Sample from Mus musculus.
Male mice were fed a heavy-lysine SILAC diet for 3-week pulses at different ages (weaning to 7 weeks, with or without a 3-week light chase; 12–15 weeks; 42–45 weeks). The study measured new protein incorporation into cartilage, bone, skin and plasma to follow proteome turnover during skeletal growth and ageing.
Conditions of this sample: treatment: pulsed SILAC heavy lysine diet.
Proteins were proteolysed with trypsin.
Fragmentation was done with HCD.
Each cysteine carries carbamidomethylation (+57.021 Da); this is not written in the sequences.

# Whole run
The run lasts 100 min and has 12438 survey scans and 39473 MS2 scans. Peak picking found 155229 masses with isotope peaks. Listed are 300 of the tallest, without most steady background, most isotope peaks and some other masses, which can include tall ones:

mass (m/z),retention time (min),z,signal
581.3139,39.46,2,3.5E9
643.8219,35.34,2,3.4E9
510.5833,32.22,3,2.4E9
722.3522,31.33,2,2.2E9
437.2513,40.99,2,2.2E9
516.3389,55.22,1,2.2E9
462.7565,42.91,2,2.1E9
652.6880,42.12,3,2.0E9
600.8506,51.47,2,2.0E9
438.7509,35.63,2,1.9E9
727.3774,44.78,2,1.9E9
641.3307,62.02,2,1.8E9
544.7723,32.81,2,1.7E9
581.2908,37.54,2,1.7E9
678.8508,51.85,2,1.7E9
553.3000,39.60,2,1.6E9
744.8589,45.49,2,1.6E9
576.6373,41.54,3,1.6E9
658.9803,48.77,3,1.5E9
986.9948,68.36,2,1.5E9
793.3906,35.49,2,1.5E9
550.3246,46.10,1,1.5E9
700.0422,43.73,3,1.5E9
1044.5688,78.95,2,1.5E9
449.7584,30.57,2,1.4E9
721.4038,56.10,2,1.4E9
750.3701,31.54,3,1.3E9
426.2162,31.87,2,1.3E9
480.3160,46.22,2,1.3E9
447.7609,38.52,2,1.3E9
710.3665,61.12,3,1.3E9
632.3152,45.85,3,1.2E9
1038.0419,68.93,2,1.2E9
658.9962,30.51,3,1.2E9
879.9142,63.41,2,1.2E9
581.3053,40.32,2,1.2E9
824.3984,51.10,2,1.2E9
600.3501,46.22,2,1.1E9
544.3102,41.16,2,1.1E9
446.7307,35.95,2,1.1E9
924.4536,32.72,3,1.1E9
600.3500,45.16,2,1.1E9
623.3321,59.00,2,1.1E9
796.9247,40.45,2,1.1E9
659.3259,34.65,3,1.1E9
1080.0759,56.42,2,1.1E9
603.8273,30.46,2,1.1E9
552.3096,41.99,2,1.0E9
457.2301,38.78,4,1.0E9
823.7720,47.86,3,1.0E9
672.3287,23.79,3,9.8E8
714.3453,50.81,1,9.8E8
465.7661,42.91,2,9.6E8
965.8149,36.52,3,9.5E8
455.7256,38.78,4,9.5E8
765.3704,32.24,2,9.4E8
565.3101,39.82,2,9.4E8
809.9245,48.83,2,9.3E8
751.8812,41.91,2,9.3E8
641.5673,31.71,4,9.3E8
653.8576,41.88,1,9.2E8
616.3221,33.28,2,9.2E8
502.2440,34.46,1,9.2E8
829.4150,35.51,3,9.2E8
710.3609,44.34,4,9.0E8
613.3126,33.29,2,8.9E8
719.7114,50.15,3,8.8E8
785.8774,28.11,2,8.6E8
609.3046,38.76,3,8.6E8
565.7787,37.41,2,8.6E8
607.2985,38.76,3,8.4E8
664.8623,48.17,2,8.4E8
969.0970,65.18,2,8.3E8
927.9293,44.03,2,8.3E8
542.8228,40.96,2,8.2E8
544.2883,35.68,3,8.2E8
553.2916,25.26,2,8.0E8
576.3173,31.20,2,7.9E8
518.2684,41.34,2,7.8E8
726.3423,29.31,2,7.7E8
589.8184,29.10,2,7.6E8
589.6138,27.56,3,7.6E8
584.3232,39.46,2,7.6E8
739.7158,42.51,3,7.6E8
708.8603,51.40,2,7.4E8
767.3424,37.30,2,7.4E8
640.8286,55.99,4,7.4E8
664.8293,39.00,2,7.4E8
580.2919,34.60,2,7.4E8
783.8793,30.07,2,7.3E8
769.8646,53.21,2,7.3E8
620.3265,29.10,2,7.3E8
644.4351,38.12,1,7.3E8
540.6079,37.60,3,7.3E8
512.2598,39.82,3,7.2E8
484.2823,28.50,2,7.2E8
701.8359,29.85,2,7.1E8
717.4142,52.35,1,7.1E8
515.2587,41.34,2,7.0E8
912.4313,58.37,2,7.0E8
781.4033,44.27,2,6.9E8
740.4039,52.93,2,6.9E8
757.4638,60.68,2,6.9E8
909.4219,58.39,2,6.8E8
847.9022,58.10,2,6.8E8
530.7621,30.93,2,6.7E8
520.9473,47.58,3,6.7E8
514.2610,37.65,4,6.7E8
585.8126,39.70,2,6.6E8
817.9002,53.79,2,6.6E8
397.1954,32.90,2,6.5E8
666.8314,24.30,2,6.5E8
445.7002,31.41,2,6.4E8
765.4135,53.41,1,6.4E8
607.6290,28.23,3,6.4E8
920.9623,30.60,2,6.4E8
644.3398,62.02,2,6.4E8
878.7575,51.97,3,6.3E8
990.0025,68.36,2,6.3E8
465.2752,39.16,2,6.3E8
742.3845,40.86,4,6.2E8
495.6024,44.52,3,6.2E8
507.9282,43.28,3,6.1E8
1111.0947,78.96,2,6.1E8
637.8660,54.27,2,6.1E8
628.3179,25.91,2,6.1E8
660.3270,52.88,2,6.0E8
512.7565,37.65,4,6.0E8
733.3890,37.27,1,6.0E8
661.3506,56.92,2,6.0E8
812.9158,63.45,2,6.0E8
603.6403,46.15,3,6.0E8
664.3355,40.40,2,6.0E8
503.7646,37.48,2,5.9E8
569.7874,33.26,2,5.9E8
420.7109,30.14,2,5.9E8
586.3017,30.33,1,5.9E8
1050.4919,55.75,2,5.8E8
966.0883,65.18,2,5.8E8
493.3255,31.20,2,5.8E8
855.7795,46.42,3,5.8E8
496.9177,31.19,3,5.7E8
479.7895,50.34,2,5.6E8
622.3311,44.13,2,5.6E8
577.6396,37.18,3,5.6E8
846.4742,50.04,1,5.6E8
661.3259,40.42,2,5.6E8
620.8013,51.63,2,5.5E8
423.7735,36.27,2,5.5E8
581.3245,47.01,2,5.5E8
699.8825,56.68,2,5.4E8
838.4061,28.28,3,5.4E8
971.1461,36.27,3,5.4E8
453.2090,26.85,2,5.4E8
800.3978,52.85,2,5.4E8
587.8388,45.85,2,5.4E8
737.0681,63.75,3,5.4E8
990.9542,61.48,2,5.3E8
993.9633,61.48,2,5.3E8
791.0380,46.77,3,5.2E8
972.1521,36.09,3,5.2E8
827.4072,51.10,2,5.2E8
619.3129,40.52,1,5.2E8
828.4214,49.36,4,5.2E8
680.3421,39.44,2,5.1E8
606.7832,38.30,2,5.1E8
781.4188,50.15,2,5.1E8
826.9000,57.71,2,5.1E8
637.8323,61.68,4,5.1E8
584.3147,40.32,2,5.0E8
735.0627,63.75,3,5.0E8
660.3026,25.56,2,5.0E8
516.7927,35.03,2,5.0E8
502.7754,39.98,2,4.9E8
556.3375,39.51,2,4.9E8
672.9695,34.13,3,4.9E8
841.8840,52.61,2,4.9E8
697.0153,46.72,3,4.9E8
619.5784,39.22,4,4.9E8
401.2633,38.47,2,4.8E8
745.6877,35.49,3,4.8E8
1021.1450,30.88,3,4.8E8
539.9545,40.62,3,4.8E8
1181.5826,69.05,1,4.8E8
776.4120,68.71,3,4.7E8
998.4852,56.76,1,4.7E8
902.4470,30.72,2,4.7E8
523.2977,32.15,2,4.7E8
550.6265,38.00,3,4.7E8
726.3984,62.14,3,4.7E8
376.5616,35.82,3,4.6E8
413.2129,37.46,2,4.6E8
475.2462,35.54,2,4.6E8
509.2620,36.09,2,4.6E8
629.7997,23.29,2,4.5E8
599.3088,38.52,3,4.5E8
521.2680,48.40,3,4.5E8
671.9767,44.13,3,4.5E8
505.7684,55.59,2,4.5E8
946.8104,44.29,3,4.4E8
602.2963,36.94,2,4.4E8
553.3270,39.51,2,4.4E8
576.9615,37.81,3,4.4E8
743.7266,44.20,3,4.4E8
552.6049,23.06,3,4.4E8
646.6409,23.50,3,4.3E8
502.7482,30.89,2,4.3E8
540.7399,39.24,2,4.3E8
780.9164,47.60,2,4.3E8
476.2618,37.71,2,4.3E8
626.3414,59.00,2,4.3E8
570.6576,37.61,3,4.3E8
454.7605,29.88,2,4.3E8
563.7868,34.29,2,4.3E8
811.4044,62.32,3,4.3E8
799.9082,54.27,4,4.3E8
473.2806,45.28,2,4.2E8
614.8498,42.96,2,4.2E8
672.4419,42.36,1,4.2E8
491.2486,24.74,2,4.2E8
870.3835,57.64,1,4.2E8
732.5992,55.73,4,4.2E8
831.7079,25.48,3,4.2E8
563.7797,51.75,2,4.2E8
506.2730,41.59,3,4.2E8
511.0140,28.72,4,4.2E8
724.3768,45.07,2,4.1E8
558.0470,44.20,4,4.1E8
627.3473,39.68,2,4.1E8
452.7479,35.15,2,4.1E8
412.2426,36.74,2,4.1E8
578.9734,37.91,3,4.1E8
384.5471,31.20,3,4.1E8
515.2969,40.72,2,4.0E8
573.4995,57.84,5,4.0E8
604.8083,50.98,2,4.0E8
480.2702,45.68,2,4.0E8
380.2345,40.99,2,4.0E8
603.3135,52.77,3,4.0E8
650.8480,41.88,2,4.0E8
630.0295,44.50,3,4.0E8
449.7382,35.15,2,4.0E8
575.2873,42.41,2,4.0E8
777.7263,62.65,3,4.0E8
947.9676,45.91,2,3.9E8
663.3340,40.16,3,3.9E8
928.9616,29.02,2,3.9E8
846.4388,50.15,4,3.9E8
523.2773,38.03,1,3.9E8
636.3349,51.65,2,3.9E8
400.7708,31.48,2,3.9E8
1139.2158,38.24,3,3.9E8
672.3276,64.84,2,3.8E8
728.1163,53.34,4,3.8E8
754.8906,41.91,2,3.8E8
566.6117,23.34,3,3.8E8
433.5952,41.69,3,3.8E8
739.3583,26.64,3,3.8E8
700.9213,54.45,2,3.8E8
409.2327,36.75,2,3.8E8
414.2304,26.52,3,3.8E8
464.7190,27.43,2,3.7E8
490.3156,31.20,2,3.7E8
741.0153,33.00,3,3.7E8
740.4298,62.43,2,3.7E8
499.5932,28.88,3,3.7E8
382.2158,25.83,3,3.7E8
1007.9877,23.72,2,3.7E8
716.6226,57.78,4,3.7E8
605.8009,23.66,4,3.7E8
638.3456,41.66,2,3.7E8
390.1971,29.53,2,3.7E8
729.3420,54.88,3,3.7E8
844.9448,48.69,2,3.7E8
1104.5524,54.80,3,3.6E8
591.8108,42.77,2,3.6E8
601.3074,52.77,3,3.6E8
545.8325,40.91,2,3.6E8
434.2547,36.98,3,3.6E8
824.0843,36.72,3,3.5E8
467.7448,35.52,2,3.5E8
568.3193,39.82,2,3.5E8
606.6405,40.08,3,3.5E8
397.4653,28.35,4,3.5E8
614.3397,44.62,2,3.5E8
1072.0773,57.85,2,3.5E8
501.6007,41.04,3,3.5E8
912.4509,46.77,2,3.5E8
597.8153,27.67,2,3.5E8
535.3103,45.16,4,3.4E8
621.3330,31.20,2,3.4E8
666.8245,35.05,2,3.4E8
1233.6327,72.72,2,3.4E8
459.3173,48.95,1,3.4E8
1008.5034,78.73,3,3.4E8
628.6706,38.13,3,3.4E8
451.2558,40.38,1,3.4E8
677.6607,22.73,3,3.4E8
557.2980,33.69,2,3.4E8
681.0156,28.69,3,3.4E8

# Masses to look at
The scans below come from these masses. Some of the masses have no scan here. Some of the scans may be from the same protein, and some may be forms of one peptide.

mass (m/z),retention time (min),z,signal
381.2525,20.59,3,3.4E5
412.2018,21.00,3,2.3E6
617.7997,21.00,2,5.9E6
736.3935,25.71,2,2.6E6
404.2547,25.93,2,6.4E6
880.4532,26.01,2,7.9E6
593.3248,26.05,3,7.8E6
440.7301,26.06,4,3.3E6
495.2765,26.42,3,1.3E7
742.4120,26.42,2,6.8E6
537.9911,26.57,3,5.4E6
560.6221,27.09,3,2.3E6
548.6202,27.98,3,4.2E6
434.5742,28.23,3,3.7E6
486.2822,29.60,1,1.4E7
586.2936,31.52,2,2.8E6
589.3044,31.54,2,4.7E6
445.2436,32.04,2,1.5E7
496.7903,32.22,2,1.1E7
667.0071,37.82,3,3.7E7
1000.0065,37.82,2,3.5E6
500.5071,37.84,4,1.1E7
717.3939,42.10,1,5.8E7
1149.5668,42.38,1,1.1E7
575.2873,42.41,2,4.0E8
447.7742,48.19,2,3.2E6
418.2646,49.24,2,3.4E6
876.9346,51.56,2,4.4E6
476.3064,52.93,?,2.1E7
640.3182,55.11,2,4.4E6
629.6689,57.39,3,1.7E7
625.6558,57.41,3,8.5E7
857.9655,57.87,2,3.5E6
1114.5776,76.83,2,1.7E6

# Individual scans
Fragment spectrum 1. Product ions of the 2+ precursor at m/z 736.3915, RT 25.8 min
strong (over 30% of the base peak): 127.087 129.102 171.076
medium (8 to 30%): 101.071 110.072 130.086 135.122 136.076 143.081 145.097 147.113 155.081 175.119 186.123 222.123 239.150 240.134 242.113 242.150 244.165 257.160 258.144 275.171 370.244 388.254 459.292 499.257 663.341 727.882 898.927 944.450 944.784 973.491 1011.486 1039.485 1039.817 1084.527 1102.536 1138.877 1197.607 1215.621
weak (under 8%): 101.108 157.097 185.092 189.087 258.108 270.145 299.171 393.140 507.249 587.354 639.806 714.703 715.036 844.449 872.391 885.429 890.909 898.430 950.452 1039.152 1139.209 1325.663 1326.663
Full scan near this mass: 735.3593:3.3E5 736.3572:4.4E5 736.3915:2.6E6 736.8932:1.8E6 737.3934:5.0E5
Annotation: 129.10 (y1-H2O); 240.13 (b2-NH3); 258.14 (y2-NH3); 257.16 (b2); 1215.62 (y10); 239.15 (b2-H2O); 275.17 (y2); 101.07 (immonium Q); 1102.54 (y9); 147.11 (y1); 973.49 (y8); 1084.53 (b9); 388.25 (y3); 1197.61 (b10); 459.29 (y4); 727.88 (p-NH3 2+); 370.24 (b3); 130.09 (y1-NH3); 663.34 (b11 2+); 1326.66 (b11 M+1); 844.45 (y7); 885.43 (b7); 587.35 (y5); 1325.66 (b11); 101.11 (a1); 507.25 (b8 2+)
First choice: KQLEEEQQALQK - high
Source protein: Tropomyosin beta chain (Tpm2, P58774)

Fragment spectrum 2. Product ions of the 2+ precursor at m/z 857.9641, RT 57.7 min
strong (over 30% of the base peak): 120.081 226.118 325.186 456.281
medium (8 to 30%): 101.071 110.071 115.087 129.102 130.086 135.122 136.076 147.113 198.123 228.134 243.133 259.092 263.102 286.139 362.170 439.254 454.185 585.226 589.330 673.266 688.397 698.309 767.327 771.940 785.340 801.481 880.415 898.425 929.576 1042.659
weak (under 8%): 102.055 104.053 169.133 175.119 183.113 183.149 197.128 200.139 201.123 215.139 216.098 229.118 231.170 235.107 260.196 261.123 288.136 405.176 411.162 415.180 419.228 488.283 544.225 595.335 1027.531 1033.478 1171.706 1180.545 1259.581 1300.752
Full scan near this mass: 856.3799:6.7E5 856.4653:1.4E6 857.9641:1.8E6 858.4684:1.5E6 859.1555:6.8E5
Annotation: 129.10 (y1-H2O); 801.48 (y7); 688.40 (y6); 147.11 (y1); 589.33 (y5); 286.14 (b3); 929.58 (y8); 673.27 (b6); 1042.66 (y9); 771.94 (y13 2+); 130.09 (y1-NH3); 260.20 (y2); 415.18 (b4); 488.28 (y4); 1027.53 (b9); 544.23 (b5); 102.06 (immonium E); 1171.71 (y10); 1300.75 (y11)
First choice: GDLEEELKIVTNNLK - high
Source protein: Tropomyosin beta chain (Tpm2, P58774)

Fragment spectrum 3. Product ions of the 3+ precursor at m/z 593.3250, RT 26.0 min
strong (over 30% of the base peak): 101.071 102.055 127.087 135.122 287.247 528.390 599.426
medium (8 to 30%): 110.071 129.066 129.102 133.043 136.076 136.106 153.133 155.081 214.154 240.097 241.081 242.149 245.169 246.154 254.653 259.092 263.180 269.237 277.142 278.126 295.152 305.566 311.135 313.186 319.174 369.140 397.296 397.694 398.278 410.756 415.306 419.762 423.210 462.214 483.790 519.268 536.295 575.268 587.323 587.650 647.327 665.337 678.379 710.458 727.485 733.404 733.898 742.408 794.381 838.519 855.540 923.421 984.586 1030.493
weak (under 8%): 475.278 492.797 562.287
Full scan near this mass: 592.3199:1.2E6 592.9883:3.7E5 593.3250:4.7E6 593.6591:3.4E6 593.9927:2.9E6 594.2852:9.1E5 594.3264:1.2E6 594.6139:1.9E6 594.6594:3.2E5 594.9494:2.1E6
Annotation: 135.12 (y1-H2O); 599.43 (y5); 102.06 (immonium E); 101.07 (immonium Q); 287.25 (y2); 528.39 (y4); 153.13 (y1); 295.15 (b2); 727.49 (y6); 277.14 (b2-H2O); 133.04 (a1); 665.34 (b5); 423.21 (b3); 733.90 (y12-NH3 2+); 710.46 (y6-NH3); 536.30 (b4); 241.08 (int. EE-H2O); 838.52 (y7-NH3); 278.13 (b2-NH3); 415.31 (y3); 136.11 (y1-NH3); 242.15 (int. QL); 587.65 (p-NH3 3+); 259.09 (int. EE); 923.42 (b7); 419.76 (y7-NH3 2+); 855.54 (y7); 398.28 (y3-NH3); 742.41 (y12 2+); 462.21 (b7 2+); 733.40 (y12-H2O 2+); 587.32 (p-H2O 3+); 794.38 (b6); 397.30 (y3-H2O); 984.59 (y8); 483.79 (y8-H2O 2+); 263.18 (int. K[Label:13C(6)]Q); 519.27 (b4-NH3); 397.69 (b6 2+); 678.38 (y11 2+); 647.33 (b5-H2O); 313.19 (int. QAL); 269.24 (y2-H2O); 214.15 (int. QL-CO); 492.80 (y8 2+)
First choice: CK[Label:13C(6)]QLEEEQQALQK[Label:13C(6)]K[Label:13C(6)] - high
Source protein: Tropomyosin beta chain (Tpm2, P58774)

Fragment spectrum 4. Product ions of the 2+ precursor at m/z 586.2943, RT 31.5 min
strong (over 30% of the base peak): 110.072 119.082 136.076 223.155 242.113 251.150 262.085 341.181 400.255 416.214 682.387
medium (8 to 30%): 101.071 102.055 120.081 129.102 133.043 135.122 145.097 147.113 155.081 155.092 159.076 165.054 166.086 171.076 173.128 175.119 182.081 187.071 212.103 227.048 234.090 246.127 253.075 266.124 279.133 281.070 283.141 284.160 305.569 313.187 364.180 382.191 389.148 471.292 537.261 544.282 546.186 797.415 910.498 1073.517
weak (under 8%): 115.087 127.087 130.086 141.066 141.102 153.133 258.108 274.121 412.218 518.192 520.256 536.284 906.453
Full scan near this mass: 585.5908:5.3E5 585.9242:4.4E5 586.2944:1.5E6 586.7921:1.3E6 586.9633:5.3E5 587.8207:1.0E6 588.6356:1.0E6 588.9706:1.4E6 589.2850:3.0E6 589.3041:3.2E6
Annotation: 682.39 (y7); 262.09 (b2); 400.26 (y4); 129.10 (y1-H2O); 797.42 (y8); 910.50 (y9); 234.09 (a2); 147.11 (y1); 471.29 (y5); 389.15 (int. CLD); 283.14 (int. PNA); 133.04 (immonium C(cam)); 130.09 (y1-NH3); 536.28 (int. PNAPGV)
First choice: TCLDPNAPGVK - high
Source protein: Chemokine subfamily B Cys-X-Cys (Ppbp, Q9EQI5)

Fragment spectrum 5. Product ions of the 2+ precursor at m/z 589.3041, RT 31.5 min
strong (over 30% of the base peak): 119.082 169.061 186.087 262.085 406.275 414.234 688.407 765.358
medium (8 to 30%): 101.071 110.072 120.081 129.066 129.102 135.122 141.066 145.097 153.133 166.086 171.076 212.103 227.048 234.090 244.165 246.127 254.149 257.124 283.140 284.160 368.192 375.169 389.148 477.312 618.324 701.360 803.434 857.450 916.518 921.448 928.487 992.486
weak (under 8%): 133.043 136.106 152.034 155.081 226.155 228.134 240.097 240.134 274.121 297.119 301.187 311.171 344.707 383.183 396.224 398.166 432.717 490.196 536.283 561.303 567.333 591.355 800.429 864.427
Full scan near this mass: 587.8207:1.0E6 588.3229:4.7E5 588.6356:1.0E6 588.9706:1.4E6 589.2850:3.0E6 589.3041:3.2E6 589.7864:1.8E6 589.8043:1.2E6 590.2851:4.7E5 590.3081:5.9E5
Against scan 4, the neutral mass is about 6.02 Da heavier. Recurring here: scan 4's b2. Shifted by that mass: scan 4's y1 to 153.13, y4 to 406.28, y5 to 477.31, y7 to 688.41, y8 to 803.43.
Annotation: 688.41 (y7); 406.28 (y4); 262.09 (b2); 803.43 (y8); 916.52 (y9); 234.09 (a2); 135.12 (y1-H2O); 477.31 (y5); 389.15 (int. CLD); 153.13 (y1); 283.14 (int. PNA); 375.17 (b3); 254.15 (int. PGV); 536.28 (int. PNAPGV); 591.36 (y6); 344.71 (y7 2+); 133.04 (immonium C(cam)); 490.20 (b4); 136.11 (y1-NH3); 398.17 (int. DPNA)
First choice: TCLDPNAPGVK[Label:13C(6)] - high
Source protein: Chemokine subfamily B Cys-X-Cys (Ppbp, Q9EQI5)

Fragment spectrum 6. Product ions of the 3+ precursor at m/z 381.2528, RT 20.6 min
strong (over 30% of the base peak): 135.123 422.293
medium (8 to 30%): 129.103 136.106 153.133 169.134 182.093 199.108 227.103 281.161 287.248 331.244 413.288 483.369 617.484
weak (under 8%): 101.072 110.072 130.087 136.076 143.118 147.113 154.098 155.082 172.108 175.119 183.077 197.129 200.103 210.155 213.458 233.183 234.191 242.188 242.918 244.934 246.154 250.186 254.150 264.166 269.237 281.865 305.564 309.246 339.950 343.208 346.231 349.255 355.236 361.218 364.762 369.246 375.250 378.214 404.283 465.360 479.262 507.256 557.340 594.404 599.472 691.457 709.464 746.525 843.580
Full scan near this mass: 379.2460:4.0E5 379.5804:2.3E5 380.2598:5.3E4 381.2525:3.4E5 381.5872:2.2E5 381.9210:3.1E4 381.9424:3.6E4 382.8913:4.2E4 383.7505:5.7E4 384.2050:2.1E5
Annotation: 135.12 (y1-H2O); 422.29 (y7 2+); 483.37 (y4); 153.13 (y1); 281.16 (b3-H2O); 227.10 (int. PE); 136.11 (y1-NH3); 182.09 (b2-H2O); 331.24 (int. K[Label:13C(6)]PV); 287.25 (y2); 413.29 (y7-H2O 2+); 617.48 (y5); 169.13 (int. VP-CO); 199.11 (int. PE-CO); 361.22 (int. PEK[Label:13C(6)]); 242.19 (y4 2+); 197.13 (int. VP); 507.26 (b5-H2O); 269.24 (y2-H2O); 246.15 (int. EK[Label:13C(6)]-H2O); 843.58 (y7); 746.53 (y6); 465.36 (y4-H2O); 375.25 (p-H2O 3+); 183.08 (b2-NH3); 557.34 (int. PEK[Label:13C(6)]PV); 281.87 (y7 3+); 101.07 (a1); 172.11 (a2); 691.46 (int. PEK[Label:13C(6)]PVK[Label:13C(6)]); 200.10 (b2); 378.21 (b4-H2O); 234.19 (int. VK[Label:13C(6)]); 343.21 (int. PEK[Label:13C(6)]-H2O); 264.17 (int. EK[Label:13C(6)]); 309.25 (y5 2+); 364.76 (y6-H2O 2+)
First choice: QAVPEK[Label:13C(6)]PVK[Label:13C(6)]K[Label:13C(6)] - high
Source protein: Activated RNA polymerase II transcriptional coactivator p15 (Sub1, P11031)

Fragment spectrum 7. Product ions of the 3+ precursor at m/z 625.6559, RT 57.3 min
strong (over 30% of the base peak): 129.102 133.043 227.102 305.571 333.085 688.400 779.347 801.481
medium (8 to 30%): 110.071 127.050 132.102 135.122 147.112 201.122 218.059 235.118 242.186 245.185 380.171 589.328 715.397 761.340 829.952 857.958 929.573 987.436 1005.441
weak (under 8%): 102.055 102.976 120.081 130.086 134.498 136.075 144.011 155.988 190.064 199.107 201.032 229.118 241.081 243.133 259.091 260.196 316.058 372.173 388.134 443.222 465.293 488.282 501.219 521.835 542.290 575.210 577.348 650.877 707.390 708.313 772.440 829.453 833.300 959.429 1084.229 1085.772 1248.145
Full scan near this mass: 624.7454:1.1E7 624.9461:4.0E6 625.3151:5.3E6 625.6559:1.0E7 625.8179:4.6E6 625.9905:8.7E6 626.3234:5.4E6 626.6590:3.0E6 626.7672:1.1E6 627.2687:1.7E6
Compared with scan 2, this peptide measures about 160.03 Da heavier. Recurring here: scan 2's y1, y2, y4, y5, y6, y7 and y8. Moved by the same mass: that scan's b4 to 575.21 (b5 here), b6 to 833.30 (b7 here).
Annotation: 129.10 (y1-H2O); 801.48 (y7); 333.09 (b3); 133.04 (a1); 688.40 (y6); 589.33 (y5); 242.19 (y2-H2O); 929.57 (y8); 218.06 (b2); 715.40 (y12 2+); 147.11 (y1); 857.96 (y15 2+); 650.88 (y11 2+); 130.09 (y1-NH3); 260.20 (y2); 190.06 (a2); 102.06 (immonium E); 372.17 (int. LEE); 388.13 (int. EEE); 829.45 (y14 2+); 833.30 (b7); 501.22 (int. LEEE); 488.28 (y4); 575.21 (b5); 465.29 (y8 2+); 521.84 (y9 2+); 577.35 (y10-H2O 2+); 443.22 (int. TNNL)
First choice: CGDLEEELKIVTNNLK - high
Source protein: Tropomyosin beta chain (Tpm2, P58774)

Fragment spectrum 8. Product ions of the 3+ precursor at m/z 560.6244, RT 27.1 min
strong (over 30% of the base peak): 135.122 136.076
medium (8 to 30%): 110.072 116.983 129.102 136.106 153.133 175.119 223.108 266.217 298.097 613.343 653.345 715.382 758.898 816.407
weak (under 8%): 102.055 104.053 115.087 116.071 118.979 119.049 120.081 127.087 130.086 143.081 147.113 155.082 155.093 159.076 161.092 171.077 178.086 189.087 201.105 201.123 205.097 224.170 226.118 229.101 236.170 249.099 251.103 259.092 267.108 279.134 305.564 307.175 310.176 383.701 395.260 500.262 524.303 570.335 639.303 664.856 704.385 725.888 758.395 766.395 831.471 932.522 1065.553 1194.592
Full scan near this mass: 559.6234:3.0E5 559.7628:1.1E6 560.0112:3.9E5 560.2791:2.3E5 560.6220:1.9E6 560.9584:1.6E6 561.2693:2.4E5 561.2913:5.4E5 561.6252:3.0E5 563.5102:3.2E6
Annotation: 136.08 (immonium Y); 135.12 (y1-H2O); 153.13 (y1); 136.11 (y1-NH3); 223.11 (a2); 266.22 (y2); 758.90 (y12 2+); 816.41 (y6); 715.38 (y11 2+); 653.35 (y5); 664.86 (y10 2+); 251.10 (b2); 236.17 (int. TK[Label:13C(6)]); 524.30 (y4); 102.06 (immonium E); 161.09 (int. ST-CO); 189.09 (int. ST); 1194.59 (y9); 171.08 (int. ST-H2O); 259.09 (int. EE); 1065.55 (y8); 395.26 (y3)
First choice: YSTK[Label:13C(6)]EDK[Label:13C(6)]YEEEIK[Label:13C(6)] - high
Source protein: Tropomyosin beta chain (Tpm2, P58774)

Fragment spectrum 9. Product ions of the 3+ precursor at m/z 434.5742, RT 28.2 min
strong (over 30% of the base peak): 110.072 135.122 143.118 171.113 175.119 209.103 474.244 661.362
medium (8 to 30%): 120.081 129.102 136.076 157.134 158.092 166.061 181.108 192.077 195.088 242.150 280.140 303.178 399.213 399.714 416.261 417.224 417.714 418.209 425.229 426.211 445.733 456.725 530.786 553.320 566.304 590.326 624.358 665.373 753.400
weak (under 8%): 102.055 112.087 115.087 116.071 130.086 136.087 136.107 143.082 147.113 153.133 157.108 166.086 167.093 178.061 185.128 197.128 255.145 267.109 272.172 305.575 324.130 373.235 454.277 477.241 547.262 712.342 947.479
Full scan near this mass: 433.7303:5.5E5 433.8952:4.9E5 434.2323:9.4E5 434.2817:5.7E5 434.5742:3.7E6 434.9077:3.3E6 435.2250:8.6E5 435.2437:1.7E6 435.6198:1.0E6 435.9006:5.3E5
Annotation: 175.12 (y1); 143.12 (a2); 209.10 (int. AH); 110.07 (immonium H); 474.24 (y8 2+); 171.11 (b2); 753.40 (y6); 624.36 (y5); 445.73 (y7 2+); 195.09 (int. GH); 566.30 (y10 2+); 157.13 (int. LA-CO); 242.15 (b3); 181.11 (int. AH-CO); 530.79 (y9 2+); 553.32 (y4); 416.26 (y3); 158.09 (y1-NH3); 303.18 (y2); 167.09 (int. GH-CO); 324.13 (int. GHE); 947.48 (y8); 102.06 (immonium E); 267.11 (int. HE); 112.09 (immonium R-NH3); 157.11 (y1-H2O); 185.13 (int. LA)
First choice: GLALGHEAHLQR - high
Source protein: EMILIN-3 (Emilin3, P59900)

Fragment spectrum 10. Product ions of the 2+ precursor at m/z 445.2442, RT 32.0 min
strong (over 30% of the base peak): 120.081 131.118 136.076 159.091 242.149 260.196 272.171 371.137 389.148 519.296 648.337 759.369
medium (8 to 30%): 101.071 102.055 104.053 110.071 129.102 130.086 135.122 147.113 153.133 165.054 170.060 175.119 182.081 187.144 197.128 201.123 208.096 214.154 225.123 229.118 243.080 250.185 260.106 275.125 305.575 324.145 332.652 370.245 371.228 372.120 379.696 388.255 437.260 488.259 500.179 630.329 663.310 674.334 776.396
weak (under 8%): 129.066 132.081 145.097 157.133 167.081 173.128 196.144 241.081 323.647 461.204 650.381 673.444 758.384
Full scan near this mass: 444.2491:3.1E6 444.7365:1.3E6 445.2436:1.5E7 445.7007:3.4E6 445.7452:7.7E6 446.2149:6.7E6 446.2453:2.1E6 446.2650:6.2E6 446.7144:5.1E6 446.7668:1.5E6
Annotation: 648.34 (y5); 759.37 (y6-NH3); 260.20 (y2); 242.15 (b2); 389.15 (int. QEM); 519.30 (y4); 371.14 (int. QEM-H2O); 776.40 (y6); 225.12 (b2-NH3); 379.70 (y6-H2O 2+); 129.10 (y1-H2O); 147.11 (y1); 101.07 (immonium Q); 371.23 (y3-NH3); 630.33 (y5-H2O); 388.26 (y3); 370.25 (y3-H2O); 104.05 (immonium M); 130.09 (y1-NH3); 214.15 (a2); 102.06 (immonium E); 758.38 (y6-H2O)
First choice: LQEMQLK - high
Source protein: Tropomyosin beta chain (Tpm2, P58774)

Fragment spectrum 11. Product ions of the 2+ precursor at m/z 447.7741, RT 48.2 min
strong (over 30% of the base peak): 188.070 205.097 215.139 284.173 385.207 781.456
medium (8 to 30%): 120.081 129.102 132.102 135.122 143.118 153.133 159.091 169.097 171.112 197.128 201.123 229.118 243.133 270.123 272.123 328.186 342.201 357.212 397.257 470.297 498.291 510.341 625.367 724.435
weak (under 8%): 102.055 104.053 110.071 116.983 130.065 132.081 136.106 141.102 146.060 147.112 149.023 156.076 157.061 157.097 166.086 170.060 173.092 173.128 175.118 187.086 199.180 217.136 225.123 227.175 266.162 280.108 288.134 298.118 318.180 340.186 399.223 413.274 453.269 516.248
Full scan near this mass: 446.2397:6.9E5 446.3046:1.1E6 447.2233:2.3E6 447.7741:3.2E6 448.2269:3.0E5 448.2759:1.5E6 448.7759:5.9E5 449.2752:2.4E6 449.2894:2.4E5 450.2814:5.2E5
Annotation: 781.46 (y7); 385.21 (b4); 284.17 (y2); 272.12 (int. GVD); 625.37 (y5); 153.13 (y1); 171.11 (b2); 397.26 (y3); 357.21 (a4); 135.12 (y1-H2O); 498.29 (b5); 510.34 (y4); 724.44 (y6); 143.12 (a2); 328.19 (int. VDL); 342.20 (int. DLI); 470.30 (a5); 136.11 (y1-NH3); 104.05 (immonium M); 266.16 (y2-H2O)
First choice: IGVDLIMK[Label:13C(6)] - high
Source protein: Eukaryotic translation initiation factor 3 subunit F (Eif3f, Q9DCH4)

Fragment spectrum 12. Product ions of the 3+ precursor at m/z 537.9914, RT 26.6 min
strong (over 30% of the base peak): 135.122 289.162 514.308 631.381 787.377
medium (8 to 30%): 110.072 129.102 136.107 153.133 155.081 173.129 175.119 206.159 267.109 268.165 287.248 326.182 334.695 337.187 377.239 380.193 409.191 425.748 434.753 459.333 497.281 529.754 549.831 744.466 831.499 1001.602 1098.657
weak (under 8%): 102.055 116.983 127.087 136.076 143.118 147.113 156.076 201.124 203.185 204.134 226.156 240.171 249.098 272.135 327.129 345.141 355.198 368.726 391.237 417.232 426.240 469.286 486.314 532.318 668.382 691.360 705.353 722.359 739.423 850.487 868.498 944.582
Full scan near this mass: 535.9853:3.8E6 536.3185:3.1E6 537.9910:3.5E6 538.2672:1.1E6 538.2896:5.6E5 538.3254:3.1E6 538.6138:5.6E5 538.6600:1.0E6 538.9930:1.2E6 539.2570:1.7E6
Annotation: no assignments
First choice: no confident match

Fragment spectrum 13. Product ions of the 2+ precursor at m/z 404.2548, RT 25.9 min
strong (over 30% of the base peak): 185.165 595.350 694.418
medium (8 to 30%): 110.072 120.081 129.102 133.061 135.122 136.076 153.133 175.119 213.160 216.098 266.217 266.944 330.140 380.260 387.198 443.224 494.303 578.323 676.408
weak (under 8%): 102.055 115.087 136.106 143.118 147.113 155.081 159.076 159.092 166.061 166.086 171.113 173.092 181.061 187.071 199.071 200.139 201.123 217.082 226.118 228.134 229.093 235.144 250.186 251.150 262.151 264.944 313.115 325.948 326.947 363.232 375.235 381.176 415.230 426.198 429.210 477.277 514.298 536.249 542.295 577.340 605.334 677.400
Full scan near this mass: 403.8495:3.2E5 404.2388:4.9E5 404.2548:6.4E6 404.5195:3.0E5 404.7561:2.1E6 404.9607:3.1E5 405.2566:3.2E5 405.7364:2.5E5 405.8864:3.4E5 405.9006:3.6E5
Annotation: 185.17 (a2); 595.35 (y5); 694.42 (y6); 330.14 (int. TNN); 216.10 (int. TN); 213.16 (b2); 135.12 (y1-H2O); 380.26 (y3); 443.22 (int. TNNL); 494.30 (y4); 153.13 (y1); 676.41 (y6-H2O); 266.22 (y2); 578.32 (y5-NH3); 363.23 (y3-NH3); 229.09 (int. NN); 429.21 (int. VTNN); 542.30 (b5); 477.28 (y4-NH3); 136.11 (y1-NH3); 200.14 (int. NL-CO); 201.12 (int. VT); 577.34 (y5-H2O); 228.13 (int. NL); 514.30 (a5)
First choice: IVTNNLK[Label:13C(6)] - high
Source protein: Tropomyosin beta chain (Tpm2, P58774) (or a close relative)

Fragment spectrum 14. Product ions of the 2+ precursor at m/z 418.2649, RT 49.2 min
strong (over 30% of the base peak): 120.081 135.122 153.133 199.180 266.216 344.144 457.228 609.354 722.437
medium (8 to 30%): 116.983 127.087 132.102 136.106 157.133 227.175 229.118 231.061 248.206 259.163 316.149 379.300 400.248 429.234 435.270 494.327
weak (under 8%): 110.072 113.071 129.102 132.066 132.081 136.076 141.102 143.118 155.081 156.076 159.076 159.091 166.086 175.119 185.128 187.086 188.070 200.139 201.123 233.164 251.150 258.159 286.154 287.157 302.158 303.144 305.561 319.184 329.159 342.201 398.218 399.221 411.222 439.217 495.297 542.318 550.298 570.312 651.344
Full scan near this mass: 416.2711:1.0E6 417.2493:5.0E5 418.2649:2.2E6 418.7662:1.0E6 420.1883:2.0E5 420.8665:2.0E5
Annotation: 344.14 (int. LDD); 199.18 (a2); 722.44 (y6); 609.35 (y5); 266.22 (y2); 457.23 (b4); 379.30 (y3); 494.33 (y4); 429.23 (a4); 227.18 (b2); 229.12 (int. LD); 248.21 (y2-H2O); 231.06 (int. DD); 132.10 (y1); 201.12 (int. LD-CO); 342.20 (b3); 542.32 (a5); 570.31 (b5); 439.22 (b4-H2O)
First choice: LLDDIK[Label:13C(6)]L - low; or LLDDK[Label:13C(6)]IL - very low; or ILDDK[Label:13C(6)]LI - very low

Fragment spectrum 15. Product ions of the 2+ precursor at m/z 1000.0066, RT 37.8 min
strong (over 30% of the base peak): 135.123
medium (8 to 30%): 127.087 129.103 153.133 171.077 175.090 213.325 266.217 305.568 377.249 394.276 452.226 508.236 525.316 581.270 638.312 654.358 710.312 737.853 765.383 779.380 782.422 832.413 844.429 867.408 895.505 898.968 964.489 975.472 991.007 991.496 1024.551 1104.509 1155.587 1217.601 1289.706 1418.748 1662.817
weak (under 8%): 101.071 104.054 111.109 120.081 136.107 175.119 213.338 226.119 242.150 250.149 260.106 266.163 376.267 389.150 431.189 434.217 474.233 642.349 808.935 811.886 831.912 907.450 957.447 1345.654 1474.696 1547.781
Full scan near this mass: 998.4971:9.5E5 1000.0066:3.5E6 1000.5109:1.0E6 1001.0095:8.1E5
Annotation: 135.12 (y1-H2O); 1155.59 (y9); 898.97 (y14 2+); 266.22 (y2); 525.32 (y4); 452.23 (b4); 895.51 (y7); 1289.71 (y10); 654.36 (y5); 153.13 (y1); 175.09 (a2); 991.50 (p-NH3 2+); 1024.55 (y8); 710.31 (b6); 581.27 (b5); 1217.60 (b10); 1104.51 (b9); 844.43 (b7); 765.38 (y6-NH3); 394.28 (y3); 377.25 (y3-NH3); 1662.82 (y13); 1418.75 (y11); 782.42 (y6); 991.01 (p-H2O 2+); 737.85 (b12 2+); 832.41 (y13 2+ M+1); 867.41 (b14 2+); 975.47 (b8); 508.24 (int. K[Label:13C(6)]DEE); 964.49 (y15 2+); 266.16 (int. MK[Label:13C(6)]); 1474.70 (b12); 1547.78 (y12); 376.27 (y3-H2O); 250.15 (int. K[Label:13C(6)]D); 242.15 (int. LQ); 1345.65 (b11); 831.91 (y13 2+); 136.11 (y1-NH3); 389.15 (int. QEM); 434.22 (b4-H2O); 101.07 (immonium Q); 104.05 (immonium M); 260.11 (int. MQ)
First choice: AMK[Label:13C(6)]DEEK[Label:13C(6)]MELQEMQLK[Label:13C(6)] - high
Source protein: Tropomyosin beta chain (Tpm2, P58774)

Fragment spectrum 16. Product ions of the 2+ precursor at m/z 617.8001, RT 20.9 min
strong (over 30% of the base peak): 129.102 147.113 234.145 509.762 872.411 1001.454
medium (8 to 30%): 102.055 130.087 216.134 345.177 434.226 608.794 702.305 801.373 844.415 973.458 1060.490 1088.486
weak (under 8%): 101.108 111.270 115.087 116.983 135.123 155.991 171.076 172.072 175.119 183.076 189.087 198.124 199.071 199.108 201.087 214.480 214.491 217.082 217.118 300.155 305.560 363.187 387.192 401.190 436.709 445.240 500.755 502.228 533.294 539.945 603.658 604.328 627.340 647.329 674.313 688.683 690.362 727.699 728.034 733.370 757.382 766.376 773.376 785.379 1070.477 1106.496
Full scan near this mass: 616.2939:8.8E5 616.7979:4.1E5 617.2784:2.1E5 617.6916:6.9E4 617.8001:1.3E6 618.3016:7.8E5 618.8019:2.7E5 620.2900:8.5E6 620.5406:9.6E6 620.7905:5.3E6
Annotation: 234.15 (y2); 1001.45 (b9); 129.10 (y1-H2O); 872.41 (b8); 147.11 (y1); 509.76 (y9 2+); 801.37 (b7); 973.46 (a9); 216.13 (y2-H2O); 130.09 (y1-NH3); 702.31 (b6); 1088.49 (b10); 608.79 (p-H2O 2+); 345.18 (y3-H2O); 434.23 (y4); 844.42 (a8); 102.06 (immonium E); 1060.49 (a10); 363.19 (y3); 189.09 (a2); 217.08 (b2); 436.71 (b8 2+); 533.29 (y5); 201.09 (int. AE); 1070.48 (b10-H2O); 773.38 (a7); 445.24 (y8 2+); 500.76 (y9-H2O 2+); 101.11 (immonium K); 217.12 (y2-NH3); 300.16 (int. AEV); 502.23 (b4); 183.08 (int. AE-H2O); 733.37 (y7); 674.31 (a6); 199.07 (b2-H2O); 401.19 (b7 2+)
First choice: SEERAEVAESK - high
Source protein: Tropomyosin beta chain (Tpm2, P58774)

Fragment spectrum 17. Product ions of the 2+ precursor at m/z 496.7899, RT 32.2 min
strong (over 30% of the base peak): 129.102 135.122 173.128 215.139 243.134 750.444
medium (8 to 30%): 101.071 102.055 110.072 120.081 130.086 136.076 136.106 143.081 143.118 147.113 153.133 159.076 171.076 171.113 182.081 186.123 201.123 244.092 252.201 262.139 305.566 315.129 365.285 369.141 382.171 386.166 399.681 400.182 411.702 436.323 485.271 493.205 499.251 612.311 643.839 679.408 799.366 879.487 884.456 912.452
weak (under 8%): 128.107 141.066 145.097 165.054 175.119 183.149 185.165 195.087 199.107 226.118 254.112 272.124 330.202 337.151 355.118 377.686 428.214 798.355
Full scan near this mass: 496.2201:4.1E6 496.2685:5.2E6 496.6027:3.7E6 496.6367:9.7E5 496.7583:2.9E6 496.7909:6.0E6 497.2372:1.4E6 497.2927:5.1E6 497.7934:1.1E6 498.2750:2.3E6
Annotation: 215.14 (a2); 750.44 (y7); 243.13 (b2); 135.12 (y1-H2O); 879.49 (y8); 153.13 (y1); 315.13 (int. EAN); 102.06 (immonium E); 386.17 (int. ANEA); 136.11 (y1-NH3); 365.29 (y3); 252.20 (y2); 436.32 (y4); 679.41 (y6); 428.21 (b4)
First choice: IEANEALVK[Label:13C(6)] - high
Source protein: ATP synthase F(1) complex subunit delta, mitochondrial (Atp5f1d, Q9D3D9)

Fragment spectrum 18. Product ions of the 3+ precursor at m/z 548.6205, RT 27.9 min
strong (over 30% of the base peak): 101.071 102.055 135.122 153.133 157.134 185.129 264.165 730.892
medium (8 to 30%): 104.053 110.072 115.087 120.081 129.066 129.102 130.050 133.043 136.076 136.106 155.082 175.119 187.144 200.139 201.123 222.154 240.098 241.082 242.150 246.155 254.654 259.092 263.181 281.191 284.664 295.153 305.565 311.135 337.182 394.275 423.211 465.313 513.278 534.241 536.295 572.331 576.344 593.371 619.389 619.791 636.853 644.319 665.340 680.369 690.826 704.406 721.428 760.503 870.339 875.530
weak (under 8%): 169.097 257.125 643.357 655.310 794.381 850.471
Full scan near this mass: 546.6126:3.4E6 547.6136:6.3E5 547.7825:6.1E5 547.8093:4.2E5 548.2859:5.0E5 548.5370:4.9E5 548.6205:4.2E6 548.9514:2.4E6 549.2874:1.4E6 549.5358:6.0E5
Against scan 3, this peptide measures about 134.11 Da lighter. Recurring here: scan 3's b2, b3, b4, b5, b6 and y1. Shifted by that mass: that scan's y3 to 281.19 (y2 here), y4 to 394.28 (y3 here), y5 to 465.31 (y4 here), y6 to 593.37 (y5 here), y7 to 721.43 (y6 here).
Annotation: 135.12 (y1-H2O); 102.06 (immonium E); 153.13 (y1); 101.07 (immonium Q); 264.17 (y2-NH3); 465.31 (y4); 136.11 (y1-NH3); 423.21 (b3); 281.19 (y2); 593.37 (y5); 394.28 (y3); 263.18 (y2-H2O); 536.30 (b4); 295.15 (b2); 704.41 (y6-NH3); 133.04 (a1); 576.34 (y5-NH3); 665.34 (b5); 721.43 (y6); 850.47 (y7); 794.38 (b6)
First choice: CK[Label:13C(6)]QLEEEQQALQK[Label:13C(6)] - high
Source protein: Tropomyosin beta chain (Tpm2, P58774)

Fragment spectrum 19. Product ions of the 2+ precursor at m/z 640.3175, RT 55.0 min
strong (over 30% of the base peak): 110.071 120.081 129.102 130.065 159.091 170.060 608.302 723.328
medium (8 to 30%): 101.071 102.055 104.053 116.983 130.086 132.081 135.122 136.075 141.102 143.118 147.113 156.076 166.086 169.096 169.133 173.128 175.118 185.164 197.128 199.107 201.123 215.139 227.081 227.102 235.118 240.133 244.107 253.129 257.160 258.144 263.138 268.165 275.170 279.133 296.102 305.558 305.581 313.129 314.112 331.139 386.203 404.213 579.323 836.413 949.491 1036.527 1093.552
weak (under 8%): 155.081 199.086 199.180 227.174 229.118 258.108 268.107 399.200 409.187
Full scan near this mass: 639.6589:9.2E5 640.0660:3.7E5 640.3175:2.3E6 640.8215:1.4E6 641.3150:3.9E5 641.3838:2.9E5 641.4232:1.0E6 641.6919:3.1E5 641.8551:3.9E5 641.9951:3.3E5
Annotation: 159.09 (immonium W); 120.08 (immonium F); 129.10 (y1-H2O); 608.30 (y5); 723.33 (y6); 836.41 (y7); 331.14 (b3); 258.14 (y2-NH3); 244.11 (b2); 1093.55 (y10); 147.11 (y1); 386.20 (y3-H2O); 102.06 (immonium E); 275.17 (y2); 101.07 (immonium Q); 1036.53 (y9); 130.09 (y1-NH3); 313.13 (b3-H2O); 257.16 (y2-H2O); 404.21 (y3); 949.49 (y8)
First choice: WGSLLDGFEQK - high
Source protein: EMILIN-3 (Emilin3, P59900)

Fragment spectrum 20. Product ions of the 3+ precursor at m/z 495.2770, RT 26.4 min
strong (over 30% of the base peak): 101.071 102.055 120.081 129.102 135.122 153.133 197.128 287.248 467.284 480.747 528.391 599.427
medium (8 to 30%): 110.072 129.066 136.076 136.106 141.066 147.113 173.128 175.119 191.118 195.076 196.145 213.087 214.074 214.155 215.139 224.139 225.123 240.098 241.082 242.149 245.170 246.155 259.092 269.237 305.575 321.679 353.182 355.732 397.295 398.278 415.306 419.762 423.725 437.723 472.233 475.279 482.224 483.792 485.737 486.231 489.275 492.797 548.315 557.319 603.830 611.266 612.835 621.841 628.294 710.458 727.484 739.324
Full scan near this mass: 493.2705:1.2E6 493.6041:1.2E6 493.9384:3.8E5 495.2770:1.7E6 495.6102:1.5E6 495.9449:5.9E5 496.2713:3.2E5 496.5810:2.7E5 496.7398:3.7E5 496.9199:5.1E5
Compared with scan 3, the neutral mass is about 294.14 Da lighter. Recurring here: scan 3's y1, y2, y3, y4, y5, y6 and y8 2+. Moved by the same mass: scan 3's b4 to 242.15 (b2 here).
Annotation: 135.12 (y1-H2O); 102.06 (immonium E); 101.07 (a1); 599.43 (y5); 153.13 (y1); 287.25 (y2); 528.39 (y4); 612.84 (y10-H2O 2+); 611.27 (b5-H2O); 136.11 (y1-NH3); 482.22 (b4-H2O); 214.16 (a2); 224.14 (b2-H2O); 225.12 (b2-NH3); 727.48 (y6); 483.79 (y8-H2O 2+); 415.31 (y3); 548.32 (y9-H2O 2+); 710.46 (y6-NH3); 739.32 (b6-H2O); 621.84 (y10 2+); 489.28 (p-H2O 3+); 419.76 (y7-NH3 2+); 355.73 (y6-NH3 2+); 398.28 (y3-NH3); 242.15 (b2); 397.30 (y3-H2O); 492.80 (y8 2+); 557.32 (y9 2+); 353.18 (b3-H2O); 269.24 (y2-H2O)
First choice: QLEEEQQALQK[Label:13C(6)]K[Label:13C(6)] - high
Source protein: Tropomyosin beta chain (Tpm2, P58774)

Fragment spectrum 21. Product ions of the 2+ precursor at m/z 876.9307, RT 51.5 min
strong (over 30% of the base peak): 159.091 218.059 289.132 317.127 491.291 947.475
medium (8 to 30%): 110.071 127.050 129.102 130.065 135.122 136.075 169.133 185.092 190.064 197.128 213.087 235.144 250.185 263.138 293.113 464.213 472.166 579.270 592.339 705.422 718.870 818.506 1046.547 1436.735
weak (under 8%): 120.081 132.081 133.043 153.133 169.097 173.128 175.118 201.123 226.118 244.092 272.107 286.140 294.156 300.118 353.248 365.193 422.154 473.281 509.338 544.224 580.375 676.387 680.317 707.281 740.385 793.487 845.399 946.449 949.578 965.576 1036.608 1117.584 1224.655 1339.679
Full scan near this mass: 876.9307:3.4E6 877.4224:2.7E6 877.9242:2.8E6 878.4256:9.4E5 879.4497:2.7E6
Annotation: 317.13 (b3); 218.06 (b2); 491.29 (y5); 289.13 (a3); 1436.74 (y14); 592.34 (y6); 250.19 (y2); 472.17 (int. PDSGD); 213.09 (int. PD); 718.87 (y14 2+); 705.42 (y7); 135.12 (y1-H2O); 169.13 (int. VP-CO); 197.13 (int. VP); 818.51 (y8); 185.09 (int. SP); 190.06 (a2); 473.28 (y5-H2O); 133.04 (a1); 1224.66 (y12); 120.08 (immonium F); 965.58 (y9); 153.13 (y1); 300.12 (int. PDS); 1339.68 (y13)
First choice: CGVPDSGDFLLTPGSPK[Label:13C(6)] - high
Source protein: Neutrophil collagenase (Mmp8, O70138)

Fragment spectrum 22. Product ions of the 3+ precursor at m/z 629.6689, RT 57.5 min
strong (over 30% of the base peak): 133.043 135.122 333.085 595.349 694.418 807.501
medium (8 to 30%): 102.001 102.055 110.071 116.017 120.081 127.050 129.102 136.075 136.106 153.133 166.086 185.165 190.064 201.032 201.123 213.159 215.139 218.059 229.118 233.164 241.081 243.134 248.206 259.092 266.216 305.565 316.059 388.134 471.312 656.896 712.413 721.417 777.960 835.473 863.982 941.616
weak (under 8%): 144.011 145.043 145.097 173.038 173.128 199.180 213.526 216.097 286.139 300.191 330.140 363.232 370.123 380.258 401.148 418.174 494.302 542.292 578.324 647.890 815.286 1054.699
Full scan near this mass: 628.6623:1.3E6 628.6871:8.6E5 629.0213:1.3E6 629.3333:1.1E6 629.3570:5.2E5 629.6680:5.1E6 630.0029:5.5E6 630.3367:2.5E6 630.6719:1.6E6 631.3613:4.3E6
Against scan 7, the neutral mass is about 12.04 Da heavier. Shared peaks include scan 7's b2 and b3. Shifted by that mass, divided by the ion's charge: that scan's y8 to 941.62, y8 2+ to 471.31, y11 2+ to 656.90, y12 2+ to 721.42, y14 2+ to 835.47.
Annotation: 135.12 (y1-H2O); 333.09 (b3); 133.04 (a1); 694.42 (y6); 807.50 (y7); 595.35 (y5); 153.13 (y1); 218.06 (b2); 941.62 (y8); 185.17 (int. IV-CO); 721.42 (y12 2+); 863.98 (y15 2+); 835.47 (y14 2+); 136.11 (y1-NH3); 201.12 (int. VT); 777.96 (y13 2+); 259.09 (int. EE); 190.06 (a2); 243.13 (int. LE); 712.41 (y12-H2O 2+); 266.22 (y2); 248.21 (y2-H2O); 102.06 (immonium E); 213.16 (int. IV); 656.90 (y11 2+); 471.31 (y8 2+); 388.13 (int. EEE); 241.08 (int. EE-H2O); 215.14 (int. LE-CO); 229.12 (int. DL); 380.26 (y3); 1054.70 (y9); 494.30 (y4); 286.14 (int. GDL); 815.29 (b7-H2O); 173.13 (int. VT-CO); 647.89 (y11-H2O 2+); 216.10 (int. TN); 578.32 (y5-NH3); 370.12 (int. EEE-H2O); 330.14 (int. TNN); 363.23 (y3-NH3)
First choice: CGDLEEELK[Label:13C(6)]IVTNNLK[Label:13C(6)] - high
Source protein: Tropomyosin beta chain (Tpm2, P58774)

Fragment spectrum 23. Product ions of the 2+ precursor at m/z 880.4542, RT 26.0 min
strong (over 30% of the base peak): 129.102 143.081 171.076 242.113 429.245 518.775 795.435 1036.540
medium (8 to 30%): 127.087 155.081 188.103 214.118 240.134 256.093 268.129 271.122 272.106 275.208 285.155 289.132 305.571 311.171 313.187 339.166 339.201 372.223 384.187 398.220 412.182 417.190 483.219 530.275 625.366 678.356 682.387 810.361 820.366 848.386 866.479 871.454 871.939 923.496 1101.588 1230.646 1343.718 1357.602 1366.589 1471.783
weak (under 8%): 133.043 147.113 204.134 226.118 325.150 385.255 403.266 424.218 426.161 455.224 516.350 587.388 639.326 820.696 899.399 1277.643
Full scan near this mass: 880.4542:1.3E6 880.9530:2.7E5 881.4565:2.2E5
Annotation: 129.10 (y1-H2O); 289.13 (b2); 417.19 (b3); 271.12 (b2-H2O); 1343.72 (y11); 871.94 (p-NH3 2+); 1101.59 (y9); 272.11 (b2-NH3); 275.21 (y2); 871.45 (p-H2O 2+); 1471.78 (y12); 530.28 (b4); 403.27 (y3); 133.04 (a1); 899.40 (b7-H2O); 587.39 (y5); 147.11 (y1); 385.26 (y3-H2O); 516.35 (y4)
First choice: CKQLEEEQQALQKK - high
Source protein: Tropomyosin beta chain (Tpm2, P58774)

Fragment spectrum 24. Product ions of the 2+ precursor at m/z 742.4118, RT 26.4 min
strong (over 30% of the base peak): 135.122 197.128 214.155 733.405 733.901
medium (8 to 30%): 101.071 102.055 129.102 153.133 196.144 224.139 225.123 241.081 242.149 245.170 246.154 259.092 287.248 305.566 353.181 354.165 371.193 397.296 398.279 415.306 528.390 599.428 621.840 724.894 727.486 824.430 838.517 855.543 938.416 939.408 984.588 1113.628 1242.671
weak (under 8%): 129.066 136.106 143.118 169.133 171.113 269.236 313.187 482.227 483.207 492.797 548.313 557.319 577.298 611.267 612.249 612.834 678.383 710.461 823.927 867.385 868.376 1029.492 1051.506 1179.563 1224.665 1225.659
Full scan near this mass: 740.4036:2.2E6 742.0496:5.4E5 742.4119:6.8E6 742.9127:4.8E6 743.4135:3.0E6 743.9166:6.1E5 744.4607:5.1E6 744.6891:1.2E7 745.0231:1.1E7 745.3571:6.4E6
Same neutral mass as scan 20, in a different charge state and at about the same time. Recurring here: that scan's y2, y3, y4, y5, y6, y8 2+, y9 2+ and y10 2+.
Annotation: 733.90 (p-NH3 2+); 733.41 (p-H2O 2+); 214.16 (a2); 135.12 (y1-H2O); 287.25 (y2); 1242.67 (y10); 242.15 (b2); 259.09 (int. EE); 153.13 (y1); 1113.63 (y9); 599.43 (y5); 225.12 (b2-NH3); 984.59 (y8); 102.06 (immonium E); 528.39 (y4); 855.54 (y7); 415.31 (y3); 224.14 (b2-H2O); 354.17 (b3-NH3); 727.49 (y6); 241.08 (int. EE-H2O); 838.52 (y7-NH3); 101.07 (a1); 398.28 (y3-NH3); 939.41 (b8-NH3); 371.19 (b3); 621.84 (y10 2+); 397.30 (y3-H2O); 938.42 (b8-H2O); 353.18 (b3-H2O); 136.11 (y1-NH3); 612.83 (y10-H2O 2+); 482.23 (b4-H2O); 612.25 (b5-NH3); 483.21 (b4-NH3); 269.24 (y2-H2O); 678.38 (y11 2+); 1179.56 (b10-H2O); 557.32 (y9 2+); 867.39 (b7-H2O); 710.46 (y6-NH3); 1225.66 (y10-H2O M+1); 492.80 (y8 2+); 313.19 (int. QAL); 611.27 (b5-H2O); 1051.51 (b9-H2O); 1224.67 (y10-H2O); 548.31 (y9-H2O 2+)
First choice: QLEEEQQALQK[Label:13C(6)]K[Label:13C(6)] - high
Source protein: Tropomyosin beta chain (Tpm2, P58774)

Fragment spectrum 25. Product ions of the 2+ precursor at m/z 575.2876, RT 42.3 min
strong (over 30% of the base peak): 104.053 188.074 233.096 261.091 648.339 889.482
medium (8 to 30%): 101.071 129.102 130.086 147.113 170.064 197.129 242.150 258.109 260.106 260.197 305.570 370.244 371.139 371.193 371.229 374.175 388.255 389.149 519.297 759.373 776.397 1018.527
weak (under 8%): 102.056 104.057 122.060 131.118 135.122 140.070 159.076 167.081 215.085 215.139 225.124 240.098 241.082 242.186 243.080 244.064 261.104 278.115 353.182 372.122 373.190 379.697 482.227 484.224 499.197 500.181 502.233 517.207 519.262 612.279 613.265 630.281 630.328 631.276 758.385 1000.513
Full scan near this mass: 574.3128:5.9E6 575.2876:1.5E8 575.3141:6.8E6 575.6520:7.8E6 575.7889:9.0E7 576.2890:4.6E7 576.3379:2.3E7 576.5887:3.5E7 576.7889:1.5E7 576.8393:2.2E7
Against scan 10, the neutral mass is about 260.09 Da heavier. Shared peaks include that scan's y1, y2, y3, y4, y5 and y6. Shifted by that mass: that scan's b2 to 502.23 (b4 here).
Annotation: 233.10 (a2); 261.09 (b2); 104.05 (immonium M); 889.48 (y7); 648.34 (y5); 759.37 (y6-NH3); 519.30 (y4); 776.40 (y6); 242.15 (int. LQ); 389.15 (int. QEM); 260.20 (y2); 147.11 (y1); 371.19 (int. ELQ); 260.11 (int. MQ); 371.23 (y3-NH3); 1018.53 (y8); 388.26 (y3); 258.11 (int. QE); 129.10 (y1-H2O); 370.24 (y3-H2O); 371.14 (int. QEM-H2O); 101.07 (immonium Q); 374.18 (b3); 130.09 (y1-NH3); 613.27 (b5-H2O); 502.23 (b4); 243.08 (b2-H2O); 758.39 (y6-H2O); 353.18 (int. ELQ-H2O); 517.21 (int. QEMQ); 630.33 (y5-H2O); 1000.51 (y8-H2O); 631.28 (b5); 373.19 (int. MQL); 242.19 (y2-H2O); 102.06 (immonium E); 240.10 (int. QE-H2O); 379.70 (y6-H2O 2+); 484.22 (b4-H2O)
First choice: MELQEMQLK - high
Source protein: Tropomyosin beta chain (Tpm2, P58774)

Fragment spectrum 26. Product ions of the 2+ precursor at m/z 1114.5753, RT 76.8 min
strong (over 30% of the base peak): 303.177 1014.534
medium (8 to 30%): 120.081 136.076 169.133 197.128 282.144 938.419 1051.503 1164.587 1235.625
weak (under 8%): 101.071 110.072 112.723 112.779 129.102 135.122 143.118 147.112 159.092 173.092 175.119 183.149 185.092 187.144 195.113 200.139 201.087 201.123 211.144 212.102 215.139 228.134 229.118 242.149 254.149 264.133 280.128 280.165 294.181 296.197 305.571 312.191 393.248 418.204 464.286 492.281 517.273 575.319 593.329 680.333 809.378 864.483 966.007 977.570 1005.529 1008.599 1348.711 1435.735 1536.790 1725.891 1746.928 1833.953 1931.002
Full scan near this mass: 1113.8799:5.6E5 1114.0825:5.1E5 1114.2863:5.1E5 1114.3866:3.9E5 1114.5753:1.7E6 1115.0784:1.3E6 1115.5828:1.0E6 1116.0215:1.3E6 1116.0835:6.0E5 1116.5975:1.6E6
Annotation: 1014.53 (y18 2+); 303.18 (y2); 282.14 (int. PPS); 1235.63 (y10); 197.13 (int. LT-H2O); 1164.59 (y9); 136.08 (immonium Y); 938.42 (y7); 1051.50 (y8); 1746.93 (y15); 187.14 (int. LT-CO); 175.12 (y1); 492.28 (int. PPSPL); 1536.79 (y13); 809.38 (y6); 201.09 (b2); 215.14 (int. LT); 680.33 (y5); 1435.74 (y12); 1348.71 (y11); 264.13 (int. PPS-H2O); 201.12 (int. SL); 1005.53 (y18-H2O 2+); 593.33 (int. PPSPLT); 101.07 (immonium Q); 418.20 (y3); 195.11 (int. PP); 312.19 (int. PLT); 183.15 (int. PL-CO); 185.09 (int. PS); 211.14 (int. PL); 294.18 (int. PLT-H2O); 173.09 (a2); 966.01 (y17 2+); 280.13 (b3-H2O); 1931.00 (y17); 1833.95 (y16); 517.27 (y4)
First choice: EAPPSPLTSLALLEEYVDQR - high
Source protein: EMILIN-3 (Emilin3, P59900)

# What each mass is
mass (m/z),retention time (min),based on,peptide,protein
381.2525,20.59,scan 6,QAVPEK[Label:13C(6)]PVK[Label:13C(6)]K[Label:13C(6)],Sub1
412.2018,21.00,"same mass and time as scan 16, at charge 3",SEERAEVAESK,Tpm2
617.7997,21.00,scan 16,SEERAEVAESK,Tpm2
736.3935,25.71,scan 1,KQLEEEQQALQK,Tpm2
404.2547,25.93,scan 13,IVTNNLK[Label:13C(6)],Tpm2 (or a close relative)
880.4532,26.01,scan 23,CKQLEEEQQALQKK,Tpm2
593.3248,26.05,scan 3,CK[Label:13C(6)]QLEEEQQALQK[Label:13C(6)]K[Label:13C(6)],Tpm2
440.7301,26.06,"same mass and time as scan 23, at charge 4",CKQLEEEQQALQKK,Tpm2
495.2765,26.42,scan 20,QLEEEQQALQK[Label:13C(6)]K[Label:13C(6)],Tpm2
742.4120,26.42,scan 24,QLEEEQQALQK[Label:13C(6)]K[Label:13C(6)],Tpm2
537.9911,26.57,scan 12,unlabelled,-
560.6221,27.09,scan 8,YSTK[Label:13C(6)]EDK[Label:13C(6)]YEEEIK[Label:13C(6)],Tpm2
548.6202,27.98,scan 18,CK[Label:13C(6)]QLEEEQQALQK[Label:13C(6)],Tpm2
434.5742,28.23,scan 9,GLALGHEAHLQR,Emilin3
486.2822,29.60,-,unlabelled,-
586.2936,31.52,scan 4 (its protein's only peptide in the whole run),TCLDPNAPGVK,Ppbp (rests on one peptide)
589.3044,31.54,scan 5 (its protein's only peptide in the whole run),TCLDPNAPGVK[Label:13C(6)],Ppbp (rests on one peptide)
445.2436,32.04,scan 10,LQEMQLK,Tpm2
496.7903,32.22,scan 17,IEANEALVK[Label:13C(6)],Atp5f1d
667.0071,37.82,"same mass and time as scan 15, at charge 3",AMK[Label:13C(6)]DEEK[Label:13C(6)]MELQEMQLK[Label:13C(6)],Tpm2
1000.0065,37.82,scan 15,AMK[Label:13C(6)]DEEK[Label:13C(6)]MELQEMQLK[Label:13C(6)],Tpm2
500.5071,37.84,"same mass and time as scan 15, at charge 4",AMK[Label:13C(6)]DEEK[Label:13C(6)]MELQEMQLK[Label:13C(6)],Tpm2
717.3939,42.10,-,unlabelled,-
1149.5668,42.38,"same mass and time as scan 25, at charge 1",MELQEMQLK,Tpm2
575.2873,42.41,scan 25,MELQEMQLK,Tpm2
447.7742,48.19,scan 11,IGVDLIMK[Label:13C(6)],Eif3f
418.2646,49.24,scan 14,LLDDIK[Label:13C(6)]L (uncertain),-
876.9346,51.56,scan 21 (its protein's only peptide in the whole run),CGVPDSGDFLLTPGSPK[Label:13C(6)],Mmp8 (rests on one peptide)
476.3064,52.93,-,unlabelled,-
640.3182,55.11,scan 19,WGSLLDGFEQK,Emilin3
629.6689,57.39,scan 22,CGDLEEELK[Label:13C(6)]IVTNNLK[Label:13C(6)],Tpm2
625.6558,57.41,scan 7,CGDLEEELKIVTNNLK,Tpm2
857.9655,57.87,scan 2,GDLEEELKIVTNNLK,Tpm2
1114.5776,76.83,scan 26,EAPPSPLTSLALLEEYVDQR,Emilin3

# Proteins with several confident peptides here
- Scans 1, 2, 3, 7, 8, 10, 13, 15, 16, 18, 20, 22, 23, 24 and 25: 12 peptides of Tropomyosin beta chain (Tpm2, P58774). These scans cover residues 36-49, 134-149, 179-205 and 214-226 of its 284 residues. 1 of the peptides could also come from a close relative.
- Scans 9, 19 and 26: 3 peptides of EMILIN-3 (Emilin3, P59900). These scans cover residues 267-278, 281-300 and 305-315 of its 758 residues.